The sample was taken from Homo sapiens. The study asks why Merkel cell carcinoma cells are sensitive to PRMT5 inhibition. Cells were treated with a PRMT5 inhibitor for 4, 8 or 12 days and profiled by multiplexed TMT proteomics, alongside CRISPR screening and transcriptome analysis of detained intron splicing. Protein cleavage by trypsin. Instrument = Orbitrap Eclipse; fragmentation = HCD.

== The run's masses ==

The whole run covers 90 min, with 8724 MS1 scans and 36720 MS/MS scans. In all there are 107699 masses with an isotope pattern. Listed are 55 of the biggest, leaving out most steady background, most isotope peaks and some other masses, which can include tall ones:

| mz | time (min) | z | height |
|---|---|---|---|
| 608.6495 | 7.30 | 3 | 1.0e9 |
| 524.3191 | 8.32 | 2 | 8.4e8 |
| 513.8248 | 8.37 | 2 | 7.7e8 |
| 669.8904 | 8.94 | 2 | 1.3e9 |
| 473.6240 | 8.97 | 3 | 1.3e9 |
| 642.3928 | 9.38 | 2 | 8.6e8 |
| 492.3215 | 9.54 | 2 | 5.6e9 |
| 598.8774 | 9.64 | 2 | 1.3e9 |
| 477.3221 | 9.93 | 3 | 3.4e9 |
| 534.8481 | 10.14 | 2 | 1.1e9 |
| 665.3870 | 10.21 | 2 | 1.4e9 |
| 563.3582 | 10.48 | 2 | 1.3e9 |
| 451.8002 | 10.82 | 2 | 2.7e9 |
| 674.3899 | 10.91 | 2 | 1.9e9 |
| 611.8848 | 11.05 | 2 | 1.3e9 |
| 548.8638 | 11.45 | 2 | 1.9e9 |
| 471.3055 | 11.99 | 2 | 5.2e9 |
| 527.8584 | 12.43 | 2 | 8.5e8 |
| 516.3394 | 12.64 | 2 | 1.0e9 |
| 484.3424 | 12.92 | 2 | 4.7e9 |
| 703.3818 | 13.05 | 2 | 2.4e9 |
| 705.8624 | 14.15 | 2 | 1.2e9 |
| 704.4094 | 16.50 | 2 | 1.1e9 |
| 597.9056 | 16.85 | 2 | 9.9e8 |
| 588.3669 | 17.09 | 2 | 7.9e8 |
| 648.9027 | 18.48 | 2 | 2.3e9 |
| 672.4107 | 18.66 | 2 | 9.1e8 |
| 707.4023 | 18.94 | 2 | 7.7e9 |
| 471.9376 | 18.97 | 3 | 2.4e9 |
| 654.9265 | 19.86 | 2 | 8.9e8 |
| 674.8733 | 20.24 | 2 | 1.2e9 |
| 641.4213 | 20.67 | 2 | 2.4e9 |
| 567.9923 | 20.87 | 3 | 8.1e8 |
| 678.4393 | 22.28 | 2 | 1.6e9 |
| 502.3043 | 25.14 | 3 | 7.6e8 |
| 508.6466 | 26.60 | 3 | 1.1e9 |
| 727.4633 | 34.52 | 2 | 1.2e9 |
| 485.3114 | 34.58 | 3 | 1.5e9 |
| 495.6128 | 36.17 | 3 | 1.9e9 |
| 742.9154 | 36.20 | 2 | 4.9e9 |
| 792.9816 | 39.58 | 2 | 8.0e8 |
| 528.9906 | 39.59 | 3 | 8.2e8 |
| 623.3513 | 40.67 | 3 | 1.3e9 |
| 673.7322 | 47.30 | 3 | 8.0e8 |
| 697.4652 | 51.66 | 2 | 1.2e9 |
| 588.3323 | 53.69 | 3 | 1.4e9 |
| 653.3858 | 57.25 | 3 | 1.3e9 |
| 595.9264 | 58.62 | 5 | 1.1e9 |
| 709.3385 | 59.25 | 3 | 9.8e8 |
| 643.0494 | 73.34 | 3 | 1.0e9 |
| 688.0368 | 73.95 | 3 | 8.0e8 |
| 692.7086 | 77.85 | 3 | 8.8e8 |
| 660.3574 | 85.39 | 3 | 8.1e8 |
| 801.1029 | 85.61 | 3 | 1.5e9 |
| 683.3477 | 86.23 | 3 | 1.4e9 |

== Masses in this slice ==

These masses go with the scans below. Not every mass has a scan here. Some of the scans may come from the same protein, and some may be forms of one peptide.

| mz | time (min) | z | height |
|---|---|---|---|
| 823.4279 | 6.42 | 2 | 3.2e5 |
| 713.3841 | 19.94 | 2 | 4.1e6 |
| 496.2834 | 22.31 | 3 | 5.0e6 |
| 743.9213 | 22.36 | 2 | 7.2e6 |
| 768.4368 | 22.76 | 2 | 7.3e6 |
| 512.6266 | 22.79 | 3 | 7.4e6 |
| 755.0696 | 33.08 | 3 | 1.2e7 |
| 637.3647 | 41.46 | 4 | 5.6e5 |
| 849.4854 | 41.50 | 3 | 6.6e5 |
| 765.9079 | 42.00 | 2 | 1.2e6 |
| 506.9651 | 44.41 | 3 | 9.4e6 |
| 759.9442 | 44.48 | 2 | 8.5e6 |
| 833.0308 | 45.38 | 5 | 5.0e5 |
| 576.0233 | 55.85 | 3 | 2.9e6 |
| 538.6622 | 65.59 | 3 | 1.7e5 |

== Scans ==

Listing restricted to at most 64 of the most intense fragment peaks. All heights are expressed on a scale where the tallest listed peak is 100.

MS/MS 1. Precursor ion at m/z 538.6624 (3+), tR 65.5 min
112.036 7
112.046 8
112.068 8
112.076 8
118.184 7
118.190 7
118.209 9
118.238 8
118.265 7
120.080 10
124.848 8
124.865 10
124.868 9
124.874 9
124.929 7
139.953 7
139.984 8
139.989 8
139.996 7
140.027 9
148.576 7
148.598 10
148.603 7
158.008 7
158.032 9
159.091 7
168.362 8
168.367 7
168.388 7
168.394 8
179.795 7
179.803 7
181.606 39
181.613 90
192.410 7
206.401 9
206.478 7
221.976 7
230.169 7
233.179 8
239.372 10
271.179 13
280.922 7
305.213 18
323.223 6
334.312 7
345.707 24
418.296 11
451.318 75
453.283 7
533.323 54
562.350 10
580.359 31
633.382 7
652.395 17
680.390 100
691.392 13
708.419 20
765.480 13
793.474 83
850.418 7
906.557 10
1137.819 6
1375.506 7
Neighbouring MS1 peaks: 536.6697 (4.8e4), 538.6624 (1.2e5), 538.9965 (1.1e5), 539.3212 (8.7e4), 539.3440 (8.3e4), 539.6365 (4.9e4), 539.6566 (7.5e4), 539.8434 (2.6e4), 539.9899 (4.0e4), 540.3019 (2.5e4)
Fragment matches: b3 (680.39) | b4 (793.47) | y1 (451.32) | b2 (533.32) | y2 (580.36) | y3-H2O²⁺ (345.71) | y3 (708.42) | intact tag (305.21) | a3 (652.40) | a4 (765.48) | y3-NH3 (691.39) | b1 (418.30) | y2-H2O (562.35) | imm(F) (120.08) | b5 (906.56)
Best match: (+304.21)-LDFLLQEK(+304.21)
Chance of being right: 99%
Source protein: Protein WWC2 (WWC2, Q6AWC2)

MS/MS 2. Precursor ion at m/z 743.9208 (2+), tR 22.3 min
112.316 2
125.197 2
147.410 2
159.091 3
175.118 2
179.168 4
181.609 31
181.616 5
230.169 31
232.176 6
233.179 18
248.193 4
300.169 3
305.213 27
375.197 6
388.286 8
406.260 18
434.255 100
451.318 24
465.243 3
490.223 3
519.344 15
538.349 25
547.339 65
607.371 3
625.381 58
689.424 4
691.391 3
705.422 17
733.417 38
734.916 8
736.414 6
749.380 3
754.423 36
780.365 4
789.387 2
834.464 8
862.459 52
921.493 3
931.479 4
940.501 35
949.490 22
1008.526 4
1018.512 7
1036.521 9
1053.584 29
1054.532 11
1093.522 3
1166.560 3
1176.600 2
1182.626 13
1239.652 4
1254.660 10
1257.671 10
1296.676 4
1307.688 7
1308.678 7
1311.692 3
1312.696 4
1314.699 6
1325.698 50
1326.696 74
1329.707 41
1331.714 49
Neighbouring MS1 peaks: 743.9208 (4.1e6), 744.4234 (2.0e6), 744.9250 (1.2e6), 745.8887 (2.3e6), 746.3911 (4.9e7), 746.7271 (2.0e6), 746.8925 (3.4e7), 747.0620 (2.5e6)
Fragment matches: b1 (434.26) | b2 (547.34) | y3 (625.38) | b4 (862.46) | b3 (733.42) | y4 (754.42) | y5 (940.50) | y6 (1053.58) | intact tag (305.21) | y2 (538.35) | y1 (451.32) | b5 (949.49) | a1 (406.26) | a3 (705.42) | a2 (519.34) | b6 (1036.52) | p-H2O²⁺ (734.92) | a4 (834.46) | b6-H2O (1018.51) | y4-H2O (736.41) | a6 (1008.53) | b5-H2O (931.48) | y3-H2O (607.37) | imm(W) (159.09) | a5 (921.49) | internal LW (300.17)
Best match: (+304.21)-ELWESSK(+304.21)
Chance of being right: 99%
Source protein: Mitochondrial translation release factor in rescue (MTRFR, Q9H3J6)

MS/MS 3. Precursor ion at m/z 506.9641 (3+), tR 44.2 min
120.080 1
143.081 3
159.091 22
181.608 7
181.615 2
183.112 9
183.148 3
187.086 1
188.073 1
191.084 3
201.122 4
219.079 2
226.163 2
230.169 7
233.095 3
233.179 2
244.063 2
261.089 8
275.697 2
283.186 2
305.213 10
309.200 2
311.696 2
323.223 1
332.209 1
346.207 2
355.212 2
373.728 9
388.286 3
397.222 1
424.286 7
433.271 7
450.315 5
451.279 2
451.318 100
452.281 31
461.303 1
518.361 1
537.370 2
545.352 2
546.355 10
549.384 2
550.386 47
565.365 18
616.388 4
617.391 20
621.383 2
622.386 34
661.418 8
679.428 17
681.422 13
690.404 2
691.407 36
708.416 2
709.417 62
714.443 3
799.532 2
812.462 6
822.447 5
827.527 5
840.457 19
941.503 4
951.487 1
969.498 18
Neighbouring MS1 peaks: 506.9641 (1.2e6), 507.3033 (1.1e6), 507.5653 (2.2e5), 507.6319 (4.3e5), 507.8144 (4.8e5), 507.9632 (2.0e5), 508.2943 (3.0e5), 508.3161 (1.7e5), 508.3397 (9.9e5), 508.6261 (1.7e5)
Fragment matches: y1 (451.32) | b4 (709.42) | y2 (550.39) | b4-H2O (691.41) | b3 (622.39) | b1 (452.28) | b5 (840.46) | b6 (969.50) | b2 (565.37) | y3 (679.43) | a4 (681.42) | intact tag (305.21) | y3-H2O (661.42) | internal ME (261.09) | a1 (424.29) | a5 (812.46) | b5-H2O (822.45) | a6 (941.50) | internal ME-CO (233.10) | internal SM-CO (191.08) | a2 (537.37) | y1²⁺ (226.16) | internal SM (219.08) | y2²⁺ (275.70) | imm(F) (120.08) | b6-H2O (951.49) | y4-NH3²⁺ (397.22)
Best match: (+304.21)-FLGSMEVK(+304.21)
Chance of being right: 99%
Source protein: DCC-interacting protein 13-alpha (APPL1, Q9UKG1)

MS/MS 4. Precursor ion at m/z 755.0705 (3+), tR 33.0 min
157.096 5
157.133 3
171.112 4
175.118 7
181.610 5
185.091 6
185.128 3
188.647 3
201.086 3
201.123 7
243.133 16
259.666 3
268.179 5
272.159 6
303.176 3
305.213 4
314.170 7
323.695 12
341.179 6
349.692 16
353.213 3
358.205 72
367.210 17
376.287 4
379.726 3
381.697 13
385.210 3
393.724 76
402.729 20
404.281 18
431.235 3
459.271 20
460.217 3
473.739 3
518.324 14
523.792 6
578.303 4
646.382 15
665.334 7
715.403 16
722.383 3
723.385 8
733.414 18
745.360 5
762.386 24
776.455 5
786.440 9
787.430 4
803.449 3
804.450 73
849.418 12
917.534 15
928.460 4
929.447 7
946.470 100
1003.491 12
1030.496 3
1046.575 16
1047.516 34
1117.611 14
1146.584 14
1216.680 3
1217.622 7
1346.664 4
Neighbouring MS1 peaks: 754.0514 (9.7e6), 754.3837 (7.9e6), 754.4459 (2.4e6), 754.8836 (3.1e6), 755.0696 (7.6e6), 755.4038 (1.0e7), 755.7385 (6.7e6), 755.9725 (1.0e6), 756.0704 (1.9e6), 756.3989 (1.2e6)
Fragment matches: y8 (946.47) | b5 (804.45) | y9 (1047.52) | y6 (762.39) | b4 (733.41) | b1 (404.28) | internal LE (243.13) | b4-H2O (715.40) | b7 (1046.58) | b6 (917.53) | b3 (646.38) | b2 (518.32) | b8 (1117.61) | y10 (1146.58) | y6²⁺ (381.70) | y7 (849.42) | b5-H2O (786.44) | y1 (175.12) | y11 (1217.62) | internal ALE (314.17) | y8-NH3 (929.45) | y5 (665.33) | internal VT (201.12) | internal PS (185.09) | internal SAL (272.16) | a5 (776.46) | y6-NH3 (745.36) | internal PS-CO (157.10) | y8-H2O (928.46) | y12 (1346.66) | a1 (376.29) | y4 (578.30) | intact tag (305.21) | internal AV (171.11) | b5-NH3 (787.43) | internal EA (201.09) | internal PSFQ (460.22) | y9-NH3 (1030.50) | internal AL (185.13) | y3 (431.24) | y2 (303.18) | y8²⁺ (473.74) | b9 (1216.68) | internal AL-CO (157.13)
Best match: (+304.21)-VNQSALEAVTPSPSFQQR
Chance of being right: 99%
Source protein: DCC-interacting protein 13-alpha (APPL1, Q9UKG1)

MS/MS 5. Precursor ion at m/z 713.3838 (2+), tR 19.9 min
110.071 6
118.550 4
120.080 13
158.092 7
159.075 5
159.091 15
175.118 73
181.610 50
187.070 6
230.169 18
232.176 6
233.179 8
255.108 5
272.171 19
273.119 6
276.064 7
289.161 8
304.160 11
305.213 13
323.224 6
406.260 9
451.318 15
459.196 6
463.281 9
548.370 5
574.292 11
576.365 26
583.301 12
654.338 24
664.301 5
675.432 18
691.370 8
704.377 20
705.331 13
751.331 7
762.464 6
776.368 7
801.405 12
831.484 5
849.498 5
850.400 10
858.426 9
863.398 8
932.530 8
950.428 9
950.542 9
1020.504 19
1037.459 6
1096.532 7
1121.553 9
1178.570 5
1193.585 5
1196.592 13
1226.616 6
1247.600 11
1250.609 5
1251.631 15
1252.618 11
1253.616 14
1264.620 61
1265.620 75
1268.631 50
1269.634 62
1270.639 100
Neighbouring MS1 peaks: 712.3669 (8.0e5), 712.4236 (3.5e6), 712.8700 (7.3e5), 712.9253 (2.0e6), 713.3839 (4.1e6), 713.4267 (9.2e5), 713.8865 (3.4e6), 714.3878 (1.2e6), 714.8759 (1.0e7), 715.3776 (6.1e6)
Fragment matches: y1 (175.12) | b3 (576.37) | p-H2O²⁺ (704.38) | y9 (1020.50) | b4 (675.43) | imm(W) (159.09) | intact tag (305.21) | y7 (850.40) | b1 (406.26) | b7 (950.54) | b2 (463.28) | b7-H2O (932.53) | y6 (751.33) | y1-NH3 (158.09) | y2-NH3 (273.12) | b5 (762.46) | y3-NH3 (459.20) | y5 (664.30) | b6 (849.50) | a3 (548.37) | b6-H2O (831.48)
Best match: (+304.21)-TGLVSSTWDR
Chance of being right: 99%
Source protein: DCC-interacting protein 13-alpha (APPL1, Q9UKG1)

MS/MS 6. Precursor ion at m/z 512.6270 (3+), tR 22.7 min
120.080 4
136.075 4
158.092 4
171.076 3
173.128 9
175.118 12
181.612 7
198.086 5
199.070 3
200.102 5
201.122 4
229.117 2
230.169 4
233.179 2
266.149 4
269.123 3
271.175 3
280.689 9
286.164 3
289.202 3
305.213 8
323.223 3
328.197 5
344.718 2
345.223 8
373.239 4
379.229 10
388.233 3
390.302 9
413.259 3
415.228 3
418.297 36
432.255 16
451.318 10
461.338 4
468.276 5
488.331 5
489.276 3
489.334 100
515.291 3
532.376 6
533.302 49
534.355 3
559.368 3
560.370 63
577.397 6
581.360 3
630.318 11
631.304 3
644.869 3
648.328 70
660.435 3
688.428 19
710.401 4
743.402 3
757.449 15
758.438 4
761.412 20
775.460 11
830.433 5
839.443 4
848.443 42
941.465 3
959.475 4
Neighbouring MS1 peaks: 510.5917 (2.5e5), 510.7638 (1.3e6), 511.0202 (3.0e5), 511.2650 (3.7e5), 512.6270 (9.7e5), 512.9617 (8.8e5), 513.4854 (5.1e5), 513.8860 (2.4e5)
Fragment matches: b2 (489.33) | y6 (648.33) | b3 (560.37) | y5 (533.30) | y8 (848.44) | b1 (418.30) | y7 (761.41) | b4 (688.43) | y4 (432.26) | b5-H2O (757.45) | y1 (175.12) | b5 (775.46) | y6-H2O (630.32) | internal SL-CO (173.13) | a1 (390.30) | intact tag (305.21) | y3 (345.22) | a3 (532.38) | internal AQ (200.10) | y3-NH3 (328.20) | y8-H2O (830.43) | y9-NH3 (959.48) | y1-NH3 (158.09) | internal SL (201.12) | a2 (461.34) | b5-NH3 (758.44) | y5-H2O (515.29) | y7-H2O (743.40) | y4-NH3 (415.23) | a4 (660.44) | y2-NH3 (271.18) | y6-NH3 (631.30) | internal LD (229.12)
Best match: (+304.21)-LAAQSLDTSGLR
Chance of being right: 99%
Source protein: Major centromere autoantigen B (CENPB, P07199)

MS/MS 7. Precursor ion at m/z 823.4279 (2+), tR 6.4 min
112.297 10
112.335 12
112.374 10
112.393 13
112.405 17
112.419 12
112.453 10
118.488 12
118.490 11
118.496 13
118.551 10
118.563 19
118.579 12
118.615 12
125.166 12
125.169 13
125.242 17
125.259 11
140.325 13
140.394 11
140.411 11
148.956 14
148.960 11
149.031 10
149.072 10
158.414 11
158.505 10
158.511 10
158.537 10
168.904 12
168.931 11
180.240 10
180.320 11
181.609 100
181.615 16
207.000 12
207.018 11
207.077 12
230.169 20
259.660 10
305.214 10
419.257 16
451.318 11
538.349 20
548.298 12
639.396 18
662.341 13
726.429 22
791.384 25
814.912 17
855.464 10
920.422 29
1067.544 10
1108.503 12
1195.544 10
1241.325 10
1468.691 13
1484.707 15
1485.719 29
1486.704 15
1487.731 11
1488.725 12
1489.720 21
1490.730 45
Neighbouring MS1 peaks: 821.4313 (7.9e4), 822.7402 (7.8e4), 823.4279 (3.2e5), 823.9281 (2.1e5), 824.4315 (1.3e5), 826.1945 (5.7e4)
Fragment matches: b5 (920.42) | b4 (791.38) | y4 (726.43) | y2 (538.35) | y3 (639.40) | p-NH3²⁺ (814.91) | b1 (419.26) | b3 (662.34) | b2 (548.30) | b7 (1108.50) | y1 (451.32) | intact tag (305.21) | b8 (1195.54) | y5 (855.46)
Best match: (+304.21)-NENEESTSK(+304.21)
Chance of being right: 99%
Source protein: Zinc finger protein with KRAB and SCAN domains 1 (ZKSCAN1, P17029)

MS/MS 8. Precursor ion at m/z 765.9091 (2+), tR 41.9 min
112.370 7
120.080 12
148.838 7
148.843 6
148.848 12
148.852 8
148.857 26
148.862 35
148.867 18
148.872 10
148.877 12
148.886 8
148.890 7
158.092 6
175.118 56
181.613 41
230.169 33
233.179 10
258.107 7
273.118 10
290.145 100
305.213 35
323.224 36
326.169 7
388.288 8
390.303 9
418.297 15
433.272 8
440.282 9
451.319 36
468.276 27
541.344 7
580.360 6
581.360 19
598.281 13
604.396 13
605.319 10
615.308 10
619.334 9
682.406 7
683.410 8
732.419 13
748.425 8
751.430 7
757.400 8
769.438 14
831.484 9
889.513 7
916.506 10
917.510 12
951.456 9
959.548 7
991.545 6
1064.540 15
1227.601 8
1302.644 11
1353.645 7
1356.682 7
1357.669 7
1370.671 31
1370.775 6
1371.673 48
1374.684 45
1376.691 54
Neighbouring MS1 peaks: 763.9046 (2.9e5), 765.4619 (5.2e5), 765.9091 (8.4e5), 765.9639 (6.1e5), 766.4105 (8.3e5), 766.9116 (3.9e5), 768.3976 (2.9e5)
Fragment matches: y2 (290.15) | y1 (175.12) | intact tag (305.21) | b1 (468.28) | b2 (581.36) | b4 (769.44) | y5-NH3 (598.28) | imm(F) (120.08) | y5 (615.31) | y2-NH3 (273.12) | b5 (916.51) | a1 (440.28) | p-NH3²⁺ (757.40) | internal PID (326.17) | b3 (682.41) | b4-H2O (751.43) | y1-NH3 (158.09)
Best match: (+304.21)-YLTSFPIDDR
Chance of being right: 99%
Source protein: Major centromere autoantigen B (CENPB, P07199)

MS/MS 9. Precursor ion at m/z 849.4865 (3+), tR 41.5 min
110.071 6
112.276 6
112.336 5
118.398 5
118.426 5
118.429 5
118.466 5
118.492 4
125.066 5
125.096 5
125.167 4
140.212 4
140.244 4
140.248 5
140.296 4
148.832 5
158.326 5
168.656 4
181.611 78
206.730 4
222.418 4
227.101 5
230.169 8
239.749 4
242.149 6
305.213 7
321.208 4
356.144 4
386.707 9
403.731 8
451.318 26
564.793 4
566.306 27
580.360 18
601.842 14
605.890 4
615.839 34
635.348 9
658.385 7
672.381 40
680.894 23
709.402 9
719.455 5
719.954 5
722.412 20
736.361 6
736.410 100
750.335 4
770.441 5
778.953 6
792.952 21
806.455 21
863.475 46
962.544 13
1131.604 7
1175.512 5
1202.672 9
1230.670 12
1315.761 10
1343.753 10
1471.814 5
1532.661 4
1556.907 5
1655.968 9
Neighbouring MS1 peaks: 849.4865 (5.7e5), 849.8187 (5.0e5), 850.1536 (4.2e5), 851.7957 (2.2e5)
Fragment matches: b11²⁺ (736.41) | y5 (863.48) | b10²⁺ (672.38) | b9²⁺ (615.84) | b8²⁺ (566.31) | y1 (451.32) | b12²⁺ (792.95) | y4 (806.46) | y2 (580.36) | y6 (962.54) | b9 (1230.67) | a10 (1315.76) | b10 (1343.75) | a9 (1202.67) | y3 (709.40) | y4²⁺ (403.73) | b8 (1131.60) | intact tag (305.21) | internal LQ (242.15) | internal PE (227.10) | b11 (1471.81) | internal PEE (356.14)
Best match: (+304.21)-RELAENGGVLQLVGPEEK(+304.21)
Chance of being right: 99%
Source protein: NHS-like protein 3 (NHSL3, Q9P206)

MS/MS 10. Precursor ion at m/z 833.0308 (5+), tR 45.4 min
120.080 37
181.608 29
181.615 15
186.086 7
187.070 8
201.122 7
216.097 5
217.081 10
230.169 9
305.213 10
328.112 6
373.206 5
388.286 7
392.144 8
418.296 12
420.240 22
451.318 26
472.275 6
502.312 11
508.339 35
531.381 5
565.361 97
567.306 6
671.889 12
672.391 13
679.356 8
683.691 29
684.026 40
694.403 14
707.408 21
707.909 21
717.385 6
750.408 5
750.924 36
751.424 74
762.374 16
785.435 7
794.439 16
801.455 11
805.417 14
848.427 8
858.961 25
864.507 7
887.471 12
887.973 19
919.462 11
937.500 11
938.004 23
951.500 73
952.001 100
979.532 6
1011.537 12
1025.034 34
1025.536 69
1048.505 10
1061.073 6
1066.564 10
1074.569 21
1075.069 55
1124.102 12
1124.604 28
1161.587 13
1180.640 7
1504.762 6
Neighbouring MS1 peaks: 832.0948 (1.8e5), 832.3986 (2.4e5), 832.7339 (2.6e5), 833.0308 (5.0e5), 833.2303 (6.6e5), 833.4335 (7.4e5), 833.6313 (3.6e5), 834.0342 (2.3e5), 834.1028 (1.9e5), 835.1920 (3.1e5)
Fragment matches: b16²⁺ M+1 (952.00) | y3 (565.36) | y5 (751.42) | b16²⁺ (951.50) | b17²⁺ M+1 (1025.54) | b18²⁺ M+1 (1075.07) | imm(F) (120.08) | b12²⁺ (750.92) | y2 (508.34) | b17²⁺ (1025.03) | b19²⁺ M+1 (1124.60) | y1 (451.32) | b14²⁺ (858.96) | b18²⁺ (1074.57) | b11²⁺ (707.41) | b11²⁺ M+1 (707.91) | b15²⁺ M+1 (887.97) | b13²⁺ (794.44) | y4 (694.40) | b10²⁺ M+1 (672.39) | b10²⁺ (671.89) | b15²⁺ (887.47) | b1 (418.30) | b19²⁺ (1124.10) | b7²⁺ (502.31) | intact tag (305.21) | internal SE (217.08) | y8 (1066.56) | internal EG (187.07) | y6 (864.51) | internal GQ (186.09) | internal LS (201.12) | b20²⁺ (1180.64) | b13-H2O²⁺ (785.44) | y7 (979.53) | b2 (531.38) | internal SQ (216.10)
Best match: (+304.21)-LIAASSRPNQASSEGQFVVLSSSQSEESDLGEGGK(+304.21) picked at isotope +1
Chance of being right: 98%
Source protein: DCC-interacting protein 13-alpha (APPL1, Q9UKG1)

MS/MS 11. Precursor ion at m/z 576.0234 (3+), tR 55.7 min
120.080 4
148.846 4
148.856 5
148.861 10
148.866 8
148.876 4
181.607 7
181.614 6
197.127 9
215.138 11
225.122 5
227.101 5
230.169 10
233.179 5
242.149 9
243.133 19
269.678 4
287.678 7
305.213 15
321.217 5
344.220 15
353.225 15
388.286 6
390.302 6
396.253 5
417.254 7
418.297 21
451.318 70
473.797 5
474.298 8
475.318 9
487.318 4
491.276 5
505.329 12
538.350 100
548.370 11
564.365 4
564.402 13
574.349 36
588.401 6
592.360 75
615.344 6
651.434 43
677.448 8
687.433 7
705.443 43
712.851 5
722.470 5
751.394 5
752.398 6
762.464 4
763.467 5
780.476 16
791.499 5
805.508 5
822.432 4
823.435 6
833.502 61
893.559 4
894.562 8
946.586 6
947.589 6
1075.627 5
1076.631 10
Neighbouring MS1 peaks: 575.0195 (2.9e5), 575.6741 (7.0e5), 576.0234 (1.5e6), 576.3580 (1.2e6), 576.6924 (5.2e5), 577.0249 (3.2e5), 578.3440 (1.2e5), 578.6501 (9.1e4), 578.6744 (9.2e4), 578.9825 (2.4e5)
Fragment matches: y2 (538.35) | b3 (592.36) | y1 (451.32) | b5 (833.50) | b4 (705.44) | y3 (651.43) | b3-H2O (574.35) | b1 (418.30) | internal LE (243.13) | y4 (780.48) | intact tag (305.21) | b2 (505.33) | internal LE-CO (215.14) | internal LQ (242.15) | a4 (677.45) | b4-H2O (687.43) | a1 (390.30) | b6 M+1 (947.59) | b6 (946.59) | a5 (805.51) | b7 (1075.63) | internal LE-H2O (225.12) | y2²⁺ (269.68) | b2-H2O (487.32) | a3 (564.37) | y4-H2O (762.46) | y5 (893.56)
Best match: (+304.21)-LSSLQLELSK(+304.21)
Chance of being right: 99%
Source protein: Valine--tRNA ligase, mitochondrial (VARS2, Q5ST30)

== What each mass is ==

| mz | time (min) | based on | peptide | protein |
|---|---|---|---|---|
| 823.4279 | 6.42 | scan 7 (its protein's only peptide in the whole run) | (+304.21)-NENEESTSK(+304.21) | ZKSCAN1 (rests on one peptide) |
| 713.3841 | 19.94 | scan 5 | (+304.21)-TGLVSSTWDR | APPL1 |
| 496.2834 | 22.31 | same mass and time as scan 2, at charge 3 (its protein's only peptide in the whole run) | (+304.21)-ELWESSK(+304.21) | MTRFR (rests on one peptide) |
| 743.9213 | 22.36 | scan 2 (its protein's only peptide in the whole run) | (+304.21)-ELWESSK(+304.21) | MTRFR (rests on one peptide) |
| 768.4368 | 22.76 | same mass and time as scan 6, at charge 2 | (+304.21)-LAAQSLDTSGLR | CENPB |
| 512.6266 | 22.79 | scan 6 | (+304.21)-LAAQSLDTSGLR | CENPB |
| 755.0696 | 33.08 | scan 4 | (+304.21)-VNQSALEAVTPSPSFQQR | APPL1 |
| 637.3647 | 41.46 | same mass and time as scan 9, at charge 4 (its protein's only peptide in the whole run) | (+304.21)-RELAENGGVLQLVGPEEK(+304.21) | NHSL3 (rests on one peptide) |
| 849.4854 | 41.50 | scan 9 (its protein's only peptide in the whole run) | (+304.21)-RELAENGGVLQLVGPEEK(+304.21) | NHSL3 (rests on one peptide) |
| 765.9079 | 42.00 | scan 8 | (+304.21)-YLTSFPIDDR | CENPB |
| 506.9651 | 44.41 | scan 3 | (+304.21)-FLGSMEVK(+304.21) | APPL1 |
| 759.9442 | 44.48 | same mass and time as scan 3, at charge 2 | (+304.21)-FLGSMEVK(+304.21) | APPL1 |
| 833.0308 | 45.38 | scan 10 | (+304.21)-LIAASSRPNQASSEGQFVVLSSSQSEESDLGEGGK(+304.21) picked at isotope +1 | APPL1 |
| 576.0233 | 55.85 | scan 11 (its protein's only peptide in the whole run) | (+304.21)-LSSLQLELSK(+304.21) | VARS2 (rests on one peptide) |
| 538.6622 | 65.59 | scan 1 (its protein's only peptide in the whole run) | (+304.21)-LDFLLQEK(+304.21) | WWC2 (rests on one peptide) |

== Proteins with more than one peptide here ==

- Scans 3, 4, 5 and 10: 4 peptides of DCC-interacting protein 13-alpha (APPL1, Q9UKG1). These scans cover residues 290-299, 390-407, 506-513 and 669-703 of its 709 residues.
- Scans 6 and 8: 2 peptides of Major centromere autoantigen B (CENPB, P07199). These scans cover residues 299-310 and 557-566 of its 599 residues.